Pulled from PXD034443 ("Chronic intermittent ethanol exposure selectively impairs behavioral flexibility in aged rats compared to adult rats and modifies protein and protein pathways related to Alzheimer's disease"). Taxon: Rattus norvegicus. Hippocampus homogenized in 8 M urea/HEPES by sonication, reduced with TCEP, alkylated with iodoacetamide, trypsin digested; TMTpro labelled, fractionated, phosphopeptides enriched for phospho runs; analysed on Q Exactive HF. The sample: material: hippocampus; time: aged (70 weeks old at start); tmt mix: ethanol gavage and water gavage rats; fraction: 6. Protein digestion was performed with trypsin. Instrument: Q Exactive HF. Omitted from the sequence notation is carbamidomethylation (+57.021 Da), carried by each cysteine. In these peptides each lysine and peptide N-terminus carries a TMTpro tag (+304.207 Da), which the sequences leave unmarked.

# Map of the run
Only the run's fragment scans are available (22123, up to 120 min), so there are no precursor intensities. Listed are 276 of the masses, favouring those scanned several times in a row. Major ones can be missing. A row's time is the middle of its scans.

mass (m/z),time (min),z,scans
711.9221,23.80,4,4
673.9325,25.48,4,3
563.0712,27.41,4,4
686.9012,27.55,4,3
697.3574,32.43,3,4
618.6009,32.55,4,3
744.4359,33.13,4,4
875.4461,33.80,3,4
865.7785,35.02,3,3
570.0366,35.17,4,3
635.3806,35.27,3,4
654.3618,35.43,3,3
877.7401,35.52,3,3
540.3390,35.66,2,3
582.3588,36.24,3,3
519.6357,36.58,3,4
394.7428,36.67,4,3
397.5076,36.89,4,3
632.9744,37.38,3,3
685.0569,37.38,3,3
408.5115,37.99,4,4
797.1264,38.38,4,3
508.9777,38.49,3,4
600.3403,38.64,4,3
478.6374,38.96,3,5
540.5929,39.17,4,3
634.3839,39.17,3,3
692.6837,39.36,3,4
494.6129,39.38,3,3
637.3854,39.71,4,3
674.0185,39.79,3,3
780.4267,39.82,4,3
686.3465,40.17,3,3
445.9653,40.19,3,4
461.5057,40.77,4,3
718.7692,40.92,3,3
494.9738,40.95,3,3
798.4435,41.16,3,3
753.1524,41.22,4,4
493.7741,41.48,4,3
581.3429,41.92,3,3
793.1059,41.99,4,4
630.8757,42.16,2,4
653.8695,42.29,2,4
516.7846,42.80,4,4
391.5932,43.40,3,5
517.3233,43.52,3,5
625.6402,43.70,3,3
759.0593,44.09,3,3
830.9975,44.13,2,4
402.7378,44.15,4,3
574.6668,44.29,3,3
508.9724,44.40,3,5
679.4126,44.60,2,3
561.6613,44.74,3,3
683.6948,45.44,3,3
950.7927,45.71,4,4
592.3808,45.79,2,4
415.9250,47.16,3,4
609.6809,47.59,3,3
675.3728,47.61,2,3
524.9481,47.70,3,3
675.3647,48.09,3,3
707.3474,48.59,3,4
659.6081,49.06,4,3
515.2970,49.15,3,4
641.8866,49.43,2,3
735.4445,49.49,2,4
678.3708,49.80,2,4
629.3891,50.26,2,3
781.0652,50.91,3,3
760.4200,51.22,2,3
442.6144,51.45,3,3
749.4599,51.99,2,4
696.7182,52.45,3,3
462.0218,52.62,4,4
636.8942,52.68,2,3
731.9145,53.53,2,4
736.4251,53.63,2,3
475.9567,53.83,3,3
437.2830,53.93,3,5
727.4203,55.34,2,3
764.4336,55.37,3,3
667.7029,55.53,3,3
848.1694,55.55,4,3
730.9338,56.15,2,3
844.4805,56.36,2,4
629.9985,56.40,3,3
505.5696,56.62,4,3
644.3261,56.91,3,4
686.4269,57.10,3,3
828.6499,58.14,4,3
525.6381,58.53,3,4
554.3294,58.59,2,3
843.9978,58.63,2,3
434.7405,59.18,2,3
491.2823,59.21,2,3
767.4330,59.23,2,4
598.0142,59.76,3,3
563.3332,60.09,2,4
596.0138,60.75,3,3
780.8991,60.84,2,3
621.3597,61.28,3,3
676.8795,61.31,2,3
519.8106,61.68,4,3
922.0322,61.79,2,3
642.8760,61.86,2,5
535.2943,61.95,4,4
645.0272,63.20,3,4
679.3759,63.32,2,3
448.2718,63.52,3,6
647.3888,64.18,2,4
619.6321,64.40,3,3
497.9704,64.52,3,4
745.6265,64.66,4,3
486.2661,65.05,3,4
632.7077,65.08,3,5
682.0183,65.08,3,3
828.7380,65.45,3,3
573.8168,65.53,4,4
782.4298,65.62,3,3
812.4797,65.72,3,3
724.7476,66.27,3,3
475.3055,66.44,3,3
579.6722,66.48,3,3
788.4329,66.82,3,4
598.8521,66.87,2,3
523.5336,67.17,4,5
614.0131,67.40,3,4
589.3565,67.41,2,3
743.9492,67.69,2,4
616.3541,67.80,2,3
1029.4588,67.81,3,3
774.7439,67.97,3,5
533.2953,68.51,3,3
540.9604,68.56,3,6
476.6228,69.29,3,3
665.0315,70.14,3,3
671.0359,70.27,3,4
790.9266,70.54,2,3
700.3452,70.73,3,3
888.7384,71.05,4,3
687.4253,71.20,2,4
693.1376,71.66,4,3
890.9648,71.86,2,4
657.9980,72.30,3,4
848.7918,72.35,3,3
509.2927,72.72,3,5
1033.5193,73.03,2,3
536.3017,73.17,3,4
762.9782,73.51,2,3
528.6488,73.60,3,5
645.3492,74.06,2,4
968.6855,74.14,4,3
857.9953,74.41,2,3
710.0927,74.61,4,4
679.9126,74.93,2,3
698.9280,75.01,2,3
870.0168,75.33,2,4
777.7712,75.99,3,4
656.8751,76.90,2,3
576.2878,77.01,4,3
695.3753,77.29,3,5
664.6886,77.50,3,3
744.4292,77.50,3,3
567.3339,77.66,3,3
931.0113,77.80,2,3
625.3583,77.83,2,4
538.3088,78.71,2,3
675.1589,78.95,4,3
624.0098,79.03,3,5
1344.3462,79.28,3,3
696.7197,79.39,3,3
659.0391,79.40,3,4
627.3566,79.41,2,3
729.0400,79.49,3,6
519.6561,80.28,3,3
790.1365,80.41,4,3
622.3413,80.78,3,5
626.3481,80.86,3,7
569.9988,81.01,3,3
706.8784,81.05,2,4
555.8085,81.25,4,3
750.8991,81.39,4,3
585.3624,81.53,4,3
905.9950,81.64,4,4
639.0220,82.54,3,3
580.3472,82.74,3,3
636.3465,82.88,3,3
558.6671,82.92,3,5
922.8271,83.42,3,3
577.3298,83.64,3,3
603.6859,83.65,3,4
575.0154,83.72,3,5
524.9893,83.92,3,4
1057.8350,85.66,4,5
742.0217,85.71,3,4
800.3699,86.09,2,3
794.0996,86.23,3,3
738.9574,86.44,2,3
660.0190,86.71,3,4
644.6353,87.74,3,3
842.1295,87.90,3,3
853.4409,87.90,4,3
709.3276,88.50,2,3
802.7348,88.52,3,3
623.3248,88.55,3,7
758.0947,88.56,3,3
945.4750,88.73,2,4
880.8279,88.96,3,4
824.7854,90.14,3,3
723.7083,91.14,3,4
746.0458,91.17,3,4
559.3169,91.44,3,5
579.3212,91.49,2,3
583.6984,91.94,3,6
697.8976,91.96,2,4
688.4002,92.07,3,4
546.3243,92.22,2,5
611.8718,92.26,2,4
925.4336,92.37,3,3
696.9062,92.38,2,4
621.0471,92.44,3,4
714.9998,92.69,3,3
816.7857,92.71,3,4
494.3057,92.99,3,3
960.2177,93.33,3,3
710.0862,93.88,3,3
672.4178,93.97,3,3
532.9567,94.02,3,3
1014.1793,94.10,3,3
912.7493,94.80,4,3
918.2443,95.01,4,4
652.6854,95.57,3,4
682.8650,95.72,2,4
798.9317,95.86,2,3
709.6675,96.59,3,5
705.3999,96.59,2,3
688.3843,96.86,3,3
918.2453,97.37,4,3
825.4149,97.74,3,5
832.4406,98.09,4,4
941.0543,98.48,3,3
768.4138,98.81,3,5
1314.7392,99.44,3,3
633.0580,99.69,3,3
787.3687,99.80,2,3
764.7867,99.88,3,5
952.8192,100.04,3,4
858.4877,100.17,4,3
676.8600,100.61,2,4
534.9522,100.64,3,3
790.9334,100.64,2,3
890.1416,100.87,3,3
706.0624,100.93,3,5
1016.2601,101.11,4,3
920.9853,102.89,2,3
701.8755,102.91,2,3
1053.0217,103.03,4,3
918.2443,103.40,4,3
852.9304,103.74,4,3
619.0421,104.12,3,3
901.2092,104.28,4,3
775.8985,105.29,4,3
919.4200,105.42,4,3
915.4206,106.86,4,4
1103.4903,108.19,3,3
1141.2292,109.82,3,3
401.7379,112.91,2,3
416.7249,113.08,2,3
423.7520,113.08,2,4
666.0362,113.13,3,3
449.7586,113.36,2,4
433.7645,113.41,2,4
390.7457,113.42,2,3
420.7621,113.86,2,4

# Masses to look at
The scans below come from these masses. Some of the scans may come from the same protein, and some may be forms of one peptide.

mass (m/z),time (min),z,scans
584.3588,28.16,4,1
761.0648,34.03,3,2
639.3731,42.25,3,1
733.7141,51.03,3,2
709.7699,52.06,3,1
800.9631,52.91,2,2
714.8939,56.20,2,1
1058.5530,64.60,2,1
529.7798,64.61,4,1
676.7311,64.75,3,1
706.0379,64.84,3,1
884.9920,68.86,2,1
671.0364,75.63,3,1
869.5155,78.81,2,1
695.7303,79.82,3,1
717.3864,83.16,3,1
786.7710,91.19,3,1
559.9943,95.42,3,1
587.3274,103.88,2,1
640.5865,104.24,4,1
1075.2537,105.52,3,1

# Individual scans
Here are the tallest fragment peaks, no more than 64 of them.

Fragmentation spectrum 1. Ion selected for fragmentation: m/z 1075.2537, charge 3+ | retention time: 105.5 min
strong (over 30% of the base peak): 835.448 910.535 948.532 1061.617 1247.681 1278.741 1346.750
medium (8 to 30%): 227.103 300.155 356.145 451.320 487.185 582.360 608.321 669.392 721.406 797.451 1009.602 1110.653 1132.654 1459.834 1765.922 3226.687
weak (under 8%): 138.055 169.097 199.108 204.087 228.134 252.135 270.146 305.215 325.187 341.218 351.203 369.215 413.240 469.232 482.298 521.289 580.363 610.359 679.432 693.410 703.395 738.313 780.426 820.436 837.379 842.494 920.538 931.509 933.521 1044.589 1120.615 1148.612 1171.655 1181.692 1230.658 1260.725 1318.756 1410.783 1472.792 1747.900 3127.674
Peak identities: internal PA 169.097, internal PE-CO 199.108, internal PE 227.103, internal IN 228.134, internal PAT-H2O 252.135, internal PAT 270.146, internal LAD 300.155, intact tag 305.215, internal INI 341.218, internal PEE 356.145, internal PATV 369.215, internal ILAD 413.240, y1+ 451.320, internal LPEE 469.232, internal PATVL 482.298, internal PEEM 487.185, b2+ 521.289, y2+ 582.360, b3+ 608.321, internal PATVLQ 610.359, y3+ 669.392, a4+ 693.410, b4-H2O+ 703.395, b4+ 721.406, y4-NH3+ 780.426, y4+ 797.451, b5+ 835.448, y5+ 910.535, a6+ 920.538, b6-NH3+ 931.509, b6+ 948.532, y6+ 1009.602, b7-NH3+ 1044.589, b7+ 1061.617, y7+ 1110.653, b8+ 1132.654, y8+ 1181.692, b9-NH3+ 1230.658, b9+ 1247.681, y9-H2O+ 1260.725, y9+ 1278.741, a10+ 1318.756, b10+ 1346.750, b11+ 1459.834, y13-NH3+ 1747.900
Suggested sequence: TDSINILADVLPEEMPATVLQSMK (very high, 99%)
Protein: Striatin interacting protein 2 (Strip2, A0A8I6G7M4)

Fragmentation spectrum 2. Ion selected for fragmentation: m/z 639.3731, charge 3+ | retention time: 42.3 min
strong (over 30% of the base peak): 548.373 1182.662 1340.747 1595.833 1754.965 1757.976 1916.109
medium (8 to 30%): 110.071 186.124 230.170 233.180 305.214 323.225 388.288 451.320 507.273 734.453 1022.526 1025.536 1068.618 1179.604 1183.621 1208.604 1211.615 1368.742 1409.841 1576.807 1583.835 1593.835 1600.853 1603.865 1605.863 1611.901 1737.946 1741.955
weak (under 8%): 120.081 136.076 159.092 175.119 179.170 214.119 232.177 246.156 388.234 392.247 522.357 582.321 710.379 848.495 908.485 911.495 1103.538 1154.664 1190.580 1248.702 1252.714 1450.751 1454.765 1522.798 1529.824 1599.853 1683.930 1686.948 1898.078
Peak identities: imm W 159.092, intact tag 305.214, b1+ 392.247, y1+ 451.320, b2+ 507.273, y2+ 548.373, y3+ 734.453, y4+ 848.495, b4+ 1068.618, a5+ 1154.664, b5+ 1182.662, a6+ 1340.747, b6+ 1368.742, y6+ 1409.841, precursor+ 1916.109
Suggested sequence: SDKENWPK (very high, 99%)
Protein: RNA helicase (Rig1, A0A8I6GKW7)

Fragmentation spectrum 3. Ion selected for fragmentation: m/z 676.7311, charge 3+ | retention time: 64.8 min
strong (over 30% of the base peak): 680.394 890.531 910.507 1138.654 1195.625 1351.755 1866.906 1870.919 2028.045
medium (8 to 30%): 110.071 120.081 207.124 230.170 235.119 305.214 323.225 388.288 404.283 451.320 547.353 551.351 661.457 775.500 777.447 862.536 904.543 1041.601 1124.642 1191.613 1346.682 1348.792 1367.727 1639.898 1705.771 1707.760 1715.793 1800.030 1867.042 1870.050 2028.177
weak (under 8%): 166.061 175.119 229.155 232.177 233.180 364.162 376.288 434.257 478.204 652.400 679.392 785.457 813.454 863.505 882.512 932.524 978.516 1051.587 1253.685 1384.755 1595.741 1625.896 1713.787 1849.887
Peak identities: imm H 110.071, imm F 120.081, internal PH-CO 207.124, y2+ 229.155, internal PH 235.119, intact tag 305.214, internal PHE 364.162, a1+ 376.288, b1+ 404.283, internal PHEN 478.204, internal NK 547.353, b2+ 551.351, a3+ 652.400, y3+ 661.457, b3+ 680.394, y4+ 775.500, b4+ 777.447, internal HENK 813.454, a5+ 862.536, b5+ 890.531, y5+ 904.543, internal PHENK 910.507, y6+ 1041.601, b7+ 1124.642, y7+ 1138.654, b8+ 1253.685, y9+ 1348.792, b9+ 1367.727, b10+ 1800.030, precursor+ 2028.177
Suggested sequence: VFEPLPHENKPL (very high, 99%)
Protein: Cystatin-B (Cstb, P01041)

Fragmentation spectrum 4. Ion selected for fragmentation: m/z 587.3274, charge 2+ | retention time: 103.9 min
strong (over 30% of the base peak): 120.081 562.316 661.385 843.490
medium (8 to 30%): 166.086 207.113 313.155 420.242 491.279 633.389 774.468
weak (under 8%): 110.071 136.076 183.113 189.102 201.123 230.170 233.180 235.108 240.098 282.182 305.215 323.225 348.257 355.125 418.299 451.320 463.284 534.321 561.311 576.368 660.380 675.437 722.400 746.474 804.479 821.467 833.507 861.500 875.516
Peak identities: imm F 120.081, y1+ 166.086, internal LS-H2O 183.113, internal LS 201.123, internal SF-CO 207.113, internal SF 235.108, intact tag 305.215, y2+ 313.155, b1+ 420.242, a2+ 463.284, b2+ 491.279, a3+ 534.321, b3+ 562.316, a4+ 633.389, b4+ 661.385, a5+ 746.474, b5+ 774.468, a6+ 833.507, b6-H2O+ 843.490, b6+ 861.500
Suggested sequence: DAAVLSFF (very high, 99%)
Protein: Leucine-rich PPR motif-containing protein, mitochondrial (Lrpprc, Q5SGE0)

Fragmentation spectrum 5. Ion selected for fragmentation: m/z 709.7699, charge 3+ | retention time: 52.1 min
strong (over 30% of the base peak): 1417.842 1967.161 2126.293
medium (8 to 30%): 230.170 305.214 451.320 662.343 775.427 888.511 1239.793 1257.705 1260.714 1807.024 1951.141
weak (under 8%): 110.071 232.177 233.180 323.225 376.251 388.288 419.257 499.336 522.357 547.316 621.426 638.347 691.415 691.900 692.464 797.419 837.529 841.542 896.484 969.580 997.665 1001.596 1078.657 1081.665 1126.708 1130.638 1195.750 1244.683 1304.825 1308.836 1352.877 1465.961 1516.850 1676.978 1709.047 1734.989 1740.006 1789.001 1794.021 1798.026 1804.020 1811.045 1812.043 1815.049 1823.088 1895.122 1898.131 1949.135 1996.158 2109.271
Peak identities: intact tag 305.214, b1+ 419.257, y1+ 451.320, y3++ 499.336, b2+ 547.316, b3+ 662.343, b4+ 775.427, b5+ 888.511, y3+ 997.665, b6+ 1001.596, y4+ 1126.708, b7+ 1130.638, y5+ 1239.793, b8+ 1244.683, y6+ 1352.877, y7+ 1465.961, b9+ 1676.978, y9+ 1709.047
Suggested sequence: NQDLILENKK (very high, 99%)
Protein: MIA SH3 domain ER export factor 3 (Mia3, A0ABK0LMS4)

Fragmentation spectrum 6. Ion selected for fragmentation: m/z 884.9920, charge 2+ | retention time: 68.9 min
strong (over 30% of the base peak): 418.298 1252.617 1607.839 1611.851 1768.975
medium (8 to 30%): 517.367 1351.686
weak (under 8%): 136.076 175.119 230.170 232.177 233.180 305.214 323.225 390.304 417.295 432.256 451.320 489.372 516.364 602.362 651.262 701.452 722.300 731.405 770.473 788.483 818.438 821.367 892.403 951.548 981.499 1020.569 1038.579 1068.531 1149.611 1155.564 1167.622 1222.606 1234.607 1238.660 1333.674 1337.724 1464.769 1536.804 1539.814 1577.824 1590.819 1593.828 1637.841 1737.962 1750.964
Peak identities: imm Y 136.076, y1+ 175.119, intact tag 305.214, a1+ 390.304, b1+ 418.298, y4+ 432.256, a2+ 489.372, b2+ 517.367, y6+ 602.362, internal PSSYSE 651.262, b4+ 701.452, y7+ 731.405, b5-H2O+ 770.473, b5+ 788.483, y8+ 818.438, b6+ 951.548, y9+ 981.499, b7-H2O+ 1020.569, b7+ 1038.579, y10+ 1068.531, b8-H2O+ 1149.611, y11+ 1155.564, b8+ 1167.622, y12-H2O+ 1234.607, b9+ 1238.660, y12+ 1252.617, y13-H2O+ 1333.674, b10+ 1337.724, y13+ 1351.686, precursor+ 1768.975
Suggested sequence: LVPSSYSEAVASVR (very high, 99%)
Protein: Isoform XA of Plasma membrane calcium-transporting ATPase 4 (Atp2b4, Q64542-2)

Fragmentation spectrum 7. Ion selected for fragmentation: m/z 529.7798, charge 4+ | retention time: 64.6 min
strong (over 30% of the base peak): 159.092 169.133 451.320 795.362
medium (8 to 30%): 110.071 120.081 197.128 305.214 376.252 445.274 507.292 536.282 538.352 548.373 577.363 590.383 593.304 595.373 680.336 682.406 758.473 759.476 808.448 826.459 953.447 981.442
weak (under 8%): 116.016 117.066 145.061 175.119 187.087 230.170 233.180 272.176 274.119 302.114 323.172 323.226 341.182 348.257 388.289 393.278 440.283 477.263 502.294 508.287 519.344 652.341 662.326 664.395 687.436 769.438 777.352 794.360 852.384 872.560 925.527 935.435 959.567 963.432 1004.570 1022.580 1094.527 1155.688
Peak identities: internal GS-CO 117.066, internal GS 145.061, imm W 159.092, internal PV-CO 169.133, internal PV 197.128, internal DW-CO 274.119, internal DW 302.114, intact tag 305.214, internal PVGS 341.182, a1+ 348.257, b1+ 376.252, y1+ 451.320, a2+ 508.287, b2+ 536.282, y2+ 538.352, y3-H2O+ 577.363, b3+ 593.304, y3+ 595.373, a4+ 652.341, b4-H2O+ 662.326, y4-H2O+ 664.395, b4+ 680.336, y4+ 682.406, y5+ 769.438, b5-H2O+ 777.352, b5+ 795.362, y6-H2O+ 808.448, y6+ 826.459, y7+ 925.527, a6+ 953.447, b6-H2O+ 963.432, b6+ 981.442, y8-H2O+ 1004.570, y8+ 1022.580, b7+ 1094.527
Suggested sequence: ACGSDWIPVGSSGSK (very high, 99%)
Protein: Neurochondrin (Ncdn, O35095)

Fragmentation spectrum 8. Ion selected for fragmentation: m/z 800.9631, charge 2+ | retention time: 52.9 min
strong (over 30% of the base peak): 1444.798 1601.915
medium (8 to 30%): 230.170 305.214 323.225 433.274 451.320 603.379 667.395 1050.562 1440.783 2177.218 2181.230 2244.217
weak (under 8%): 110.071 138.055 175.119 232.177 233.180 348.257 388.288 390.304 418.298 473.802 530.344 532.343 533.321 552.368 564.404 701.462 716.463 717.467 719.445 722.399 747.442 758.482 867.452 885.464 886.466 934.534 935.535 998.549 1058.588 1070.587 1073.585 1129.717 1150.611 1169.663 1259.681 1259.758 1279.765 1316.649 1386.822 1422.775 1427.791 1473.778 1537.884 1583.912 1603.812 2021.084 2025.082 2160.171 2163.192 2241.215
Peak identities: intact tag 305.214, b1+ 433.274, y1+ 451.320, b2+ 532.343, y2+ 552.368, b3+ 603.379, y3+ 667.395, b4+ 716.463, y4-H2O+ 867.452, y4+ 885.464, b5+ 934.534, y5+ 998.549, b7+ 1150.611
Suggested sequence: QVALW[+31.9898]DTK (high, 90%)
Protein: Coronin-1A (Coro1a, Q91ZN1)

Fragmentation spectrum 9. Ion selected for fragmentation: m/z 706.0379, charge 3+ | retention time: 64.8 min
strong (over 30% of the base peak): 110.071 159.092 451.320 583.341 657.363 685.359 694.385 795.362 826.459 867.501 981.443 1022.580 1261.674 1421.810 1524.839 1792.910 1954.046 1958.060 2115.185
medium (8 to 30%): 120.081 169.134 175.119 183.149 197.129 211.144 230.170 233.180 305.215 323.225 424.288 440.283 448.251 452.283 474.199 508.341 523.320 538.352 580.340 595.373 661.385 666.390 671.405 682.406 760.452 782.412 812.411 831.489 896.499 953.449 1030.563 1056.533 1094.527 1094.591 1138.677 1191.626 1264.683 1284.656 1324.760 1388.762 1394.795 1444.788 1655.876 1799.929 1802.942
Same neutral mass as scan 7, at another charge and at about the same time. Recurring here: that scan's b6+, b7+, y1+, y2+, y3+, y4+, y6+ and y8+.
Peak identities: imm W 159.092, intact tag 305.215, y1+ 451.320, y2+ 538.352, y3+ 595.373, y4+ 682.406, b5+ 795.362, y6+ 826.459, a6+ 953.449, b6+ 981.443, y8+ 1022.580, b7+ 1094.527
Suggested sequence: ACGSDWIPVGSSGSK (very high, 99%)
Protein: Neurochondrin (Ncdn, O35095)

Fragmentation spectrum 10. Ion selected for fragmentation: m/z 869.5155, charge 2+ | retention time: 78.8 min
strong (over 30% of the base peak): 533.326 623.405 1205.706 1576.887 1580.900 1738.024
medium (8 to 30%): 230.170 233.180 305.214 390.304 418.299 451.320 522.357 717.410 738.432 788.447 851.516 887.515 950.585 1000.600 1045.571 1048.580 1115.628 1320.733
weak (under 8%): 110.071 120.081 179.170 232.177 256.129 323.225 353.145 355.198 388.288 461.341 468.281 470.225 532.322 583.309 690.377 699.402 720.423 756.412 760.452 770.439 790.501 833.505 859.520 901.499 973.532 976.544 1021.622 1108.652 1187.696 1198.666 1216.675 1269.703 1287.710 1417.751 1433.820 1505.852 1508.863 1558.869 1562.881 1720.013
Peak identities: internal PSA 256.129, intact tag 305.214, internal PSAV 355.198, a1+ 390.304, b1+ 418.299, y1+ 451.320, internal PSAVL 468.281, y2+ 522.357, b2+ 533.326, internal PSAVLD 583.309, y3+ 623.405, b4-H2O+ 699.402, b4+ 717.410, y4-H2O+ 720.423, y4+ 738.432, a5+ 760.452, b5-H2O+ 770.439, b5+ 788.447, y5-H2O+ 833.505, y5+ 851.516, a6+ 859.520, b6+ 887.515, y6+ 950.585, b7+ 1000.600, y7+ 1021.622, y8+ 1108.652, b8+ 1115.628, y9-H2O+ 1187.696, b9-H2O+ 1198.666, y9+ 1205.706, b9+ 1216.675, b10-H2O+ 1269.703, b10+ 1287.710, y10+ 1320.733, precursor+ 1738.024
Suggested sequence: LDPSAVLDTAK (very high, 99%)
Protein: Leucine-rich PPR motif-containing protein, mitochondrial (Lrpprc, Q5SGE0)

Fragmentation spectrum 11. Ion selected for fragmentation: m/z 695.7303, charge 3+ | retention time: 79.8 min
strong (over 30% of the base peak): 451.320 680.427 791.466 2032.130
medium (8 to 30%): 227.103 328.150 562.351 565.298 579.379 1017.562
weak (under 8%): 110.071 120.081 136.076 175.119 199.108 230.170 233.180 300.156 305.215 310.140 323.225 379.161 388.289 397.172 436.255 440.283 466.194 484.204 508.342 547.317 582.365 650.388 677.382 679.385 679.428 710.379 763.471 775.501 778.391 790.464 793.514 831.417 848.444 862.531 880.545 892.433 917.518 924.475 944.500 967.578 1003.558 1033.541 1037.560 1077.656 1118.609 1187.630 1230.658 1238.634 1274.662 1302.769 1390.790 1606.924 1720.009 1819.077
Peak identities: internal PE-CO 199.108, internal PE 227.103, intact tag 305.215, internal PET-H2O 310.140, internal PET 328.150, b1+ 436.255, y1+ 451.320, y2-NH3+ 562.351, b2+ 565.298, y2+ 579.379, a3+ 650.388, y3+ 680.427, a4+ 763.471, y4-H2O+ 775.501, b4+ 791.466, y4+ 793.514, y5-H2O+ 862.531, y5+ 880.545, y6+ 967.578, b6+ 1017.562, b7+ 1118.609, b8-H2O+ 1187.630, b9-H2O+ 1274.662
Suggested sequence: MELLPETSSLTQK (very high, 99%)
Protein: Cilia- and flagella-associated protein 36 (Cfap36, Q4V8E4)

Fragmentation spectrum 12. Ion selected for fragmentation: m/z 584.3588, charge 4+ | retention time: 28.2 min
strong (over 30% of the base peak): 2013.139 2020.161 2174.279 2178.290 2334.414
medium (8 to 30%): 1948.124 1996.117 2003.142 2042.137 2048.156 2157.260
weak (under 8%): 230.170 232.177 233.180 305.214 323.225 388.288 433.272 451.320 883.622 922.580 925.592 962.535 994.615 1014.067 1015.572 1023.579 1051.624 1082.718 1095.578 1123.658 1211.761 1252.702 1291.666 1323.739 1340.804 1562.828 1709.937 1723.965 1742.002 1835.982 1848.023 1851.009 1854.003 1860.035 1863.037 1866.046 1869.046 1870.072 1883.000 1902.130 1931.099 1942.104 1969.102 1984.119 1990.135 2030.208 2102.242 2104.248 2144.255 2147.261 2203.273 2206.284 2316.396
Peak identities: intact tag 305.214, b1+ 433.272, y1+ 451.320, y2+ 883.622, b3+ 994.615, y4+ 1082.718, b4+ 1123.658, y5+ 1211.761, b5+ 1252.702, b6+ 1323.739, y6+ 1340.804, precursor+ 2334.414
Suggested sequence: QKEEEAQKK (high, 90%)
Protein: Protein FAM107B (Fam107b, Q5U4F3)

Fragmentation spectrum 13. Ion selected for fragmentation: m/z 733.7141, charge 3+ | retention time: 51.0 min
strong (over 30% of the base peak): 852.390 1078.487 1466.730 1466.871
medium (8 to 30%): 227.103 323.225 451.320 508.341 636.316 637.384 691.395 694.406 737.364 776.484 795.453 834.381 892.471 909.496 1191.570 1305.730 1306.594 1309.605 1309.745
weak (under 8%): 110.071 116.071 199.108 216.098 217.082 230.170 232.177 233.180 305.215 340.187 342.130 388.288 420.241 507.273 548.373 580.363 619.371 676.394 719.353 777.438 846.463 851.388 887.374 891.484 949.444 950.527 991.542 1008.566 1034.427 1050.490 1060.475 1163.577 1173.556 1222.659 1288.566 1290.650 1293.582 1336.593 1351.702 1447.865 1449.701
Peak identities: internal PE-CO 199.108, internal NT 216.098, internal SE 217.082, internal PE 227.103, intact tag 305.215, internal PEL 340.187, internal DPE 342.130, b1+ 420.241, y1+ 451.320, b2+ 507.273, y2+ 508.341, y3-H2O+ 619.371, b3+ 636.316, y3+ 637.384, y4-H2O+ 676.394, y4+ 694.406, b4-H2O+ 719.353, b4+ 737.364, y5-H2O+ 777.438, y5+ 795.453, b5-H2O+ 834.381, b5+ 852.390, y6-H2O+ 891.484, y6-NH3+ 892.471, y6+ 909.496, b6+ 949.444, y7-NH3+ 991.542, y7+ 1008.566, a7+ 1050.490, b7-H2O+ 1060.475, b7+ 1078.487, a8+ 1163.577, b8-H2O+ 1173.556, b8+ 1191.570, b9+ 1290.650
Suggested sequence: DSETDPELVNTGEGK (very high, 99%)
Protein: MIA SH3 domain ER export factor 3 (Mia3, A0ABK0LMS4)

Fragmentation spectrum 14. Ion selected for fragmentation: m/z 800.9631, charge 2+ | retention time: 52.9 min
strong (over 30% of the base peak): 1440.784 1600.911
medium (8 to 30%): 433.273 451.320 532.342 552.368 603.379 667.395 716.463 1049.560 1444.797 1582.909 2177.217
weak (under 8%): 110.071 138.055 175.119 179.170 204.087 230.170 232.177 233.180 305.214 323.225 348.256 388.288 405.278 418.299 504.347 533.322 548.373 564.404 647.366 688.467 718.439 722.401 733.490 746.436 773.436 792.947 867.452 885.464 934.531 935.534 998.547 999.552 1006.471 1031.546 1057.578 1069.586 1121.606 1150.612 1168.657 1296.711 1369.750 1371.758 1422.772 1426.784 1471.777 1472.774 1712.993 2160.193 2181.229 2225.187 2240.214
Same precursor as scan 8 and at about the same time. The peaks in common include scan 8's b4+, b5+, b7+, y1+, y2+, y3+, y4+ and y5+.
Peak identities: intact tag 305.214, a1+ 405.278, b1+ 433.273, y1+ 451.320, a2+ 504.347, b2+ 532.342, y2+ 552.368, b3+ 603.379, y3+ 667.395, a4+ 688.467, b4+ 716.463, y4-H2O+ 867.452, y4+ 885.464, b5+ 934.531, y5+ 998.547, y5+ M+1 999.552, b6-H2O+ 1031.546, b6+ 1049.560, y6+ 1069.586, b7+ 1150.612, y7+ 1168.657, precursor+ 1600.911
Suggested sequence: QVALW[+31.9898]DTK (high, 90%)
Protein: Coronin-1A (Coro1a, Q91ZN1)

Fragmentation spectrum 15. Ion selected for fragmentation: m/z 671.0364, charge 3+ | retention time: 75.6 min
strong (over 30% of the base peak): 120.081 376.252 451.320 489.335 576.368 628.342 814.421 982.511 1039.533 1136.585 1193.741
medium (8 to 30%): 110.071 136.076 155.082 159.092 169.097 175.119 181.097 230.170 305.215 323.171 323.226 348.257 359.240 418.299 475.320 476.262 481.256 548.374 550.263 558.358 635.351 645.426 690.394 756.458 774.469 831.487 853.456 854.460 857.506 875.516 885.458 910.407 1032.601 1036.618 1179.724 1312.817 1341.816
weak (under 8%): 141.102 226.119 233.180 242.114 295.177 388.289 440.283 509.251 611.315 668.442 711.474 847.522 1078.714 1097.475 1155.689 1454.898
Peak identities: internal PA-CO 141.102, internal PG 155.082, imm W 159.092, internal PA 169.097, y1+ 175.119, internal GPA 226.119, intact tag 305.215, internal PGPA 323.171, a1+ 348.257, y3+ 359.240, b1+ 376.252, b2+ 489.335, internal PGPAW 509.251, a3+ 548.374, b3-H2O+ 558.358, b3+ 576.368, y6-NH3+ 611.315, y6+ 628.342, b5-H2O+ 756.458, b5+ 774.469, y7+ 814.421, a6+ 847.522, b6-H2O+ 857.506, b6+ 875.516, y8+ 885.458, y9+ 982.511, y10+ 1039.533, y11+ 1136.585
Suggested sequence: AISPTTPGPAWPGDALR (very high, 99%)
Protein: Neurochondrin (Ncdn, O35095)

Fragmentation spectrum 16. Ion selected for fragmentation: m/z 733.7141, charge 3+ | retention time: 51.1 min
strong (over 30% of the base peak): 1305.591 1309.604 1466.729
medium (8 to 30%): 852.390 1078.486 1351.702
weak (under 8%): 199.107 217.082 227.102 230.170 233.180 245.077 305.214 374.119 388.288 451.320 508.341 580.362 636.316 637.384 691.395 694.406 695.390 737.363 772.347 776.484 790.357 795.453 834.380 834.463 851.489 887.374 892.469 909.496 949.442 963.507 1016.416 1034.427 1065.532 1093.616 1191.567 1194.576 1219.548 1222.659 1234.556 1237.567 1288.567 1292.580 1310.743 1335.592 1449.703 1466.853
The same precursor as scan 13 and at about the same time. Shared peaks include that scan's b7+, b8+, y1+, y2+, y3+, y4+, y5+ and y6+.
Peak identities: intact tag 305.214, y1+ 451.320, y2+ 508.341, b3+ 636.316, y3+ 637.384, y4+ 694.406, b4+ 737.363, y5+ 795.453, b5-H2O+ 834.380, b5+ 852.390, y6-NH3+ 892.469, y6+ 909.496, b6+ 949.442, b7+ 1078.486, b8+ 1191.567
Suggested sequence: DSETDPELVNTGEGK (very high, 99%)
Protein: MIA SH3 domain ER export factor 3 (Mia3, A0ABK0LMS4)

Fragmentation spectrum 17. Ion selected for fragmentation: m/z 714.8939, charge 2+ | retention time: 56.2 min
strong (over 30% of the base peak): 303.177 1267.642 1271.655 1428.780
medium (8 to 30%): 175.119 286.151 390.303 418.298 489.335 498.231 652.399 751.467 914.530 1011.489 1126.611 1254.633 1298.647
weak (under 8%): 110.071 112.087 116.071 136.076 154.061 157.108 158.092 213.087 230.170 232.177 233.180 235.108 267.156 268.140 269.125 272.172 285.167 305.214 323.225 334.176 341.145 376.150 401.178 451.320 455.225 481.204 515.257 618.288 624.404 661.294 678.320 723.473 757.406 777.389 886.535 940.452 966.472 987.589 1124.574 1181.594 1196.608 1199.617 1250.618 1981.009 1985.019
Peak identities: imm R-NH3 112.087, imm Y 136.076, y1-H2O+ 157.108, y1-NH3+ 158.092, y1+ 175.119, internal PD 213.087, internal AY 235.108, y2-H2O+ 285.167, y2-NH3+ 286.151, y2+ 303.177, intact tag 305.214, internal AYV 334.176, internal PDQ 341.145, internal YPD 376.150, a1+ 390.303, y3-NH3+ 401.178, b1+ 418.298, b2+ 489.335, y4-NH3+ 498.231, y4+ 515.257, a3+ 624.404, b3+ 652.399, y5-NH3+ 661.294, y5+ 678.320, a4+ 723.473, b4+ 751.467, y6+ 777.389, a5+ 886.535, b5+ 914.530, y7+ 940.452, y8+ 1011.489, b7+ 1126.611, precursor+ 1428.780
Suggested sequence: IAYVYPDQR (very high, 99%)
Protein: Histone-lysine N-methyltransferase SETD7 (Setd7, A0A8I6A0F7)

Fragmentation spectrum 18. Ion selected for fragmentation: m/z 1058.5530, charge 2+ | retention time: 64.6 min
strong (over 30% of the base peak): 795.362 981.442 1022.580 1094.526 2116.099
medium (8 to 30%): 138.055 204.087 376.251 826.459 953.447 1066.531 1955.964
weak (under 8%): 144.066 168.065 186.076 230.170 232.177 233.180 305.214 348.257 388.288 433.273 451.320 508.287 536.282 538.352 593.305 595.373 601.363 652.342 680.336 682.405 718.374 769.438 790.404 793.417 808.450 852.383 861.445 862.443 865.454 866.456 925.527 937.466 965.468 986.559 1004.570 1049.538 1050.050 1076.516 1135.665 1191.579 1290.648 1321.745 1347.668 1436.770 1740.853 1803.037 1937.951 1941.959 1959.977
Same neutral mass as scan 9, at another charge and at about the same time. Shared peaks include scan 9's b6+, b7+, y1+, y2+, y3+, y4+, y6+ and y8+.
Peak identities: intact tag 305.214, a1+ 348.257, b1+ 376.251, y1+ 451.320, a2+ 508.287, b2+ 536.282, y2+ 538.352, b3+ 593.305, y3+ 595.373, a4+ 652.342, b4+ 680.336, y4+ 682.405, y5+ 769.438, b5+ 795.362, y6-H2O+ 808.450, y6+ 826.459, y7+ 925.527, a6+ 953.447, b6+ 981.442, y8-H2O+ 1004.570, y8+ 1022.580, a7+ 1066.531, b7-H2O+ 1076.516, b7+ 1094.526, y9+ 1135.665, b8+ 1191.579, b9+ 1290.648, y10+ 1321.745, b10+ 1347.668, y11+ 1436.770, y14+ 1740.853, precursor+ 2116.099
Suggested sequence: ACGSDWIPVGSSGSK (very high, 99%)
Protein: Neurochondrin (Ncdn, O35095)

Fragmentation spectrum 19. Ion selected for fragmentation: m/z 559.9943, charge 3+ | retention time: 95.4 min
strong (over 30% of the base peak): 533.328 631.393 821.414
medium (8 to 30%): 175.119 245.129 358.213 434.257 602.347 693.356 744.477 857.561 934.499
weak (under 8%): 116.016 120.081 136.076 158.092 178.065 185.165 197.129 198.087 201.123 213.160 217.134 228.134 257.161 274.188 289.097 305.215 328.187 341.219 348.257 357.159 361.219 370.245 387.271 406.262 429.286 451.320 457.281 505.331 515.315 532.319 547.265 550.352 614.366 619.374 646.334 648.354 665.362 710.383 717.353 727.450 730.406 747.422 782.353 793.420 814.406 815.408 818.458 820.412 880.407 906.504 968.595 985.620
Peak identities: imm F 120.081, y1-NH3+ 158.092, y1+ 175.119, internal LV-CO 185.165, internal LV 213.160, internal PF-CO 217.134, internal PF 245.129, y2-NH3+ 257.161, y2+ 274.188, internal CQ 289.097, intact tag 305.215, internal LPF 358.213, y3-NH3+ 370.245, y3+ 387.271, a1+ 406.262, y7++ 429.286, b1+ 434.257, internal PFLV 457.281, a2+ 505.331, b2-H2O+ 515.315, b2+ 533.328, y5-NH3+ 614.366, y5+ 631.393, a3+ 665.362, b3+ 693.356, y6-NH3+ 727.450, y6+ 744.477, a4+ 793.420, b4+ 821.414, y7+ 857.561, a5+ 906.504, b5+ 934.499, y8-NH3+ 968.595, y8+ 985.620
Suggested sequence: EVCQLLPFLVR (very high, 99%)
Protein: Neurochondrin (Ncdn, O35095)

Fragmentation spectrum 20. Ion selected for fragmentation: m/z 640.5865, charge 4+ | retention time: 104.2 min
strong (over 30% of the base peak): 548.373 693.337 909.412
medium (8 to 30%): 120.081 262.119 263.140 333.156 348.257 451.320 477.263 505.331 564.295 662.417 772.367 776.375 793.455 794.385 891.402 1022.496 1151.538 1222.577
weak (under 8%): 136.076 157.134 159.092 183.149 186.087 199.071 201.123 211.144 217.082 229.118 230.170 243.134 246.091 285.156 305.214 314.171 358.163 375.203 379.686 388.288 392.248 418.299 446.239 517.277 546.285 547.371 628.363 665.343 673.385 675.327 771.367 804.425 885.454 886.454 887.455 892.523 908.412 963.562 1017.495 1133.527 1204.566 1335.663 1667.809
Peak identities: imm F 120.081, internal NA 186.087, internal SE-H2O 199.071, internal DL-CO 201.123, internal SE 217.082, internal DL 229.118, internal LE 243.134, internal MN 246.091, internal FN 262.119, internal NAV 285.156, intact tag 305.214, internal LEA 314.171, internal FNA 333.156, internal DLE 358.163, internal LFN 375.203, internal ALFN 446.239, y1+ 451.320, b2+ 477.263, b3-H2O+ 546.285, y2+ 548.373, b3+ 564.295, y3+ 662.417, a4+ 665.343, b4-H2O+ 675.327, b4+ 693.337, b5-H2O+ 776.375, y4+ 793.455, b5+ 794.385, b6-H2O+ 891.402, y5+ 892.523, b6+ 909.412, y6+ 963.562, b7+ 1022.496, b8-H2O+ 1133.527, b8+ 1151.538, b9-H2O+ 1204.566, b9+ 1222.577, b10+ 1335.663, b13+ 1667.809
Suggested sequence: GDSETDLEALFNAVMNPK (very high, 99%)
Protein: Transcriptional coactivator YAP1 (Yap1, Q2EJA0)

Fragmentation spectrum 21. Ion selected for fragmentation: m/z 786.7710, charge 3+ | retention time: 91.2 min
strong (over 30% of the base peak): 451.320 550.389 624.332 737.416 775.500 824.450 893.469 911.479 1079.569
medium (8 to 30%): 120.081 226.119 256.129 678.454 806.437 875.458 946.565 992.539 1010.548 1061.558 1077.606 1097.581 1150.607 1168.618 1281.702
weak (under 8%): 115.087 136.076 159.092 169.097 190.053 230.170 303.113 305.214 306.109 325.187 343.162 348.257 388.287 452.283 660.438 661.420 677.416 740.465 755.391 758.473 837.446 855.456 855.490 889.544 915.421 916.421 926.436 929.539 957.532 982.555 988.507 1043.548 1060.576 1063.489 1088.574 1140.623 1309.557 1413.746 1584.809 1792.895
Peak identities: imm F 120.081, internal PQ 226.119, internal MGN 303.113, intact tag 305.214, internal PQV 325.187, y1+ 451.320, b1+ 452.283, y2+ 550.389, b3+ 624.332, y3-H2O+ 660.438, y3-NH3+ 661.420, y3+ 678.454, b4+ 737.416, y4-NH3+ 758.473, y4+ 775.500, b5-H2O+ 806.437, b5+ 824.450, y5+ 889.544, b6-H2O+ 893.469, b6+ 911.479, y6-NH3+ 929.539, y6+ 946.565, a7+ 982.555, b7-H2O+ 992.539, b7+ 1010.548, y7-NH3+ 1060.576, y7+ 1077.606, b8-H2O+ 1079.569, b8+ 1097.581, a9+ 1140.623, b9-H2O+ 1150.607, b9+ 1168.618, b10+ 1281.702
Suggested sequence: FGDLSSVSAIMGNPQVK (very high, 99%)
Protein: Globin a1 (Hbb-b1, Q62669)

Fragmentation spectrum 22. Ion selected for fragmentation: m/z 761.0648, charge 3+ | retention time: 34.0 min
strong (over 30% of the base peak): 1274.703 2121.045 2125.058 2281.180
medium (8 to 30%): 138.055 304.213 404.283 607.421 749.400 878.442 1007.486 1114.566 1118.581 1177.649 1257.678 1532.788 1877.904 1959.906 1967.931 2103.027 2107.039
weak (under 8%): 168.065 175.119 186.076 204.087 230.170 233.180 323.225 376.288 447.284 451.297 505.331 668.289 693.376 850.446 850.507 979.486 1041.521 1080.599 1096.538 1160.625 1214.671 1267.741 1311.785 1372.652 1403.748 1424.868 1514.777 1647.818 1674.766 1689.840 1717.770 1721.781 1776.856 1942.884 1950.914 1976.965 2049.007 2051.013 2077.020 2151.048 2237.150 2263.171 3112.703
Peak identities: y1+ 175.119, y2++ 304.213, a1+ 376.288, b1+ 404.283, b2+ 505.331, y2+ 607.421, internal PPTEQD 668.289, y9-H2O++ 693.376, b4+ 749.400, a5+ 850.446, y4+ 850.507, b5+ 878.442, a6+ 979.486, b6+ 1007.486, y6+ 1080.599, y7-NH3+ 1160.625, y7+ 1177.649, y8-NH3+ 1257.678, y8+ 1274.703, y9+ 1403.748, y10-H2O+ 1514.777, y10+ 1532.788, y11+ 1647.818, b12+ 1674.766, y12+ 1776.856, y13+ 1877.904, precursor+ 2281.180
Suggested sequence: VTEDEEPPTEQDKR (very high, 99%)
Protein: Importin N-terminal domain-containing protein (Ipo11, A0ABK0LEZ4)

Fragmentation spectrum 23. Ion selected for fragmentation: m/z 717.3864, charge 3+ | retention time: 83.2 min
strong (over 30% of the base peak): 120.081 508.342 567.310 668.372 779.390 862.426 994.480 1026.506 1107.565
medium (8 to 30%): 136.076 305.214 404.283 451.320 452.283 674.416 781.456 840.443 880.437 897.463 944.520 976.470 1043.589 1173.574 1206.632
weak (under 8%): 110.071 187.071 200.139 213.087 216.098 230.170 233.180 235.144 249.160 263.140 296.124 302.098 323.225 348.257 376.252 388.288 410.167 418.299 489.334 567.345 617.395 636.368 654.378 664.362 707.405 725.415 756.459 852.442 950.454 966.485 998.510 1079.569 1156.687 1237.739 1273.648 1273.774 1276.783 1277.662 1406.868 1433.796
Peak identities: imm F 120.081, imm Y 136.076, internal DP 213.087, internal TN 216.098, internal VY-CO 235.144, internal VY 263.140, intact tag 305.214, y1+ 451.320, b1+ 452.283, y2+ 508.342, b2+ 567.310, a3+ 636.368, b3+ 664.362, y3+ 668.372, b4+ 779.390, y4+ 781.456, a5+ 852.442, b5-H2O+ 862.426, b5+ 880.437, y5+ 944.520, a6+ 966.485, b6-H2O+ 976.470, b6+ 994.480, y6+ 1043.589, a7+ 1079.569, b7+ 1107.565, b8+ 1206.632
Suggested sequence: FDPDTNIVYLCGK (very high, 99%)
Protein: Coronin-1A (Coro1a, Q91ZN1)

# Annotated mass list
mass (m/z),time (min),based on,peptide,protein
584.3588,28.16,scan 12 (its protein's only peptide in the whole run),QKEEEAQKK,Fam107b (rests on one peptide)
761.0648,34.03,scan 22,VTEDEEPPTEQDKR,Ipo11
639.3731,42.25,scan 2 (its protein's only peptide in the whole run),SDKENWPK,Rig1 (rests on one peptide)
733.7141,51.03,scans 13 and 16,DSETDPELVNTGEGK,Mia3
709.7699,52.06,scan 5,NQDLILENKK,Mia3
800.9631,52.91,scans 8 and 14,QVALW[+31.9898]DTK,Coro1a
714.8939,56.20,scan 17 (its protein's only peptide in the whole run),IAYVYPDQR,Setd7 (rests on one peptide)
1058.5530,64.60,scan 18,ACGSDWIPVGSSGSK,Ncdn
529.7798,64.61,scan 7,ACGSDWIPVGSSGSK,Ncdn
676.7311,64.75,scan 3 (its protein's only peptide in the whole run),VFEPLPHENKPL,Cstb (rests on one peptide)
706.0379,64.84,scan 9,ACGSDWIPVGSSGSK,Ncdn
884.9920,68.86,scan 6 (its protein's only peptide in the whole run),LVPSSYSEAVASVR,Atp2b4 (rests on one peptide)
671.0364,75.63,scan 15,AISPTTPGPAWPGDALR,Ncdn
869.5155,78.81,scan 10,LDPSAVLDTAK,Lrpprc
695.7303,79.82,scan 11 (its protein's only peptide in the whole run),MELLPETSSLTQK,Cfap36 (rests on one peptide)
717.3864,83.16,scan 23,FDPDTNIVYLCGK,Coro1a
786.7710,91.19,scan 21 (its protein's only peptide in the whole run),FGDLSSVSAIMGNPQVK,Hbb-b1 (rests on one peptide)
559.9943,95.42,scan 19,EVCQLLPFLVR,Ncdn
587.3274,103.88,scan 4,DAAVLSFF,Lrpprc
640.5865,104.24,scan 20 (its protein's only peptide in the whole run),GDSETDLEALFNAVMNPK,Yap1 (rests on one peptide)
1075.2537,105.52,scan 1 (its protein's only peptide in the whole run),TDSINILADVLPEEMPATVLQSMK,Strip2 (rests on one peptide)

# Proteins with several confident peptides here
- Scans 4 and 10: 2 peptides of Leucine-rich PPR motif-containing protein, mitochondrial (Lrpprc, Q5SGE0). These scans cover residues 739-749 and 782-789 of its 1392 residues.
- Scans 5, 13 and 16: 2 peptides of MIA SH3 domain ER export factor 3 (Mia3, A0ABK0LMS4). These scans cover residues 446-460 and 1366-1375 of its 1968 residues.
- Scans 7, 9, 15, 18 and 19: 3 peptides of Neurochondrin (Ncdn, O35095). These scans cover residues 291-305, 413-423 and 446-462 of its 729 residues.
- Scans 8, 14 and 23: 2 peptides of Coronin-1A (Coro1a, Q91ZN1). These scans cover residues 246-253 and 275-287 of its 461 residues.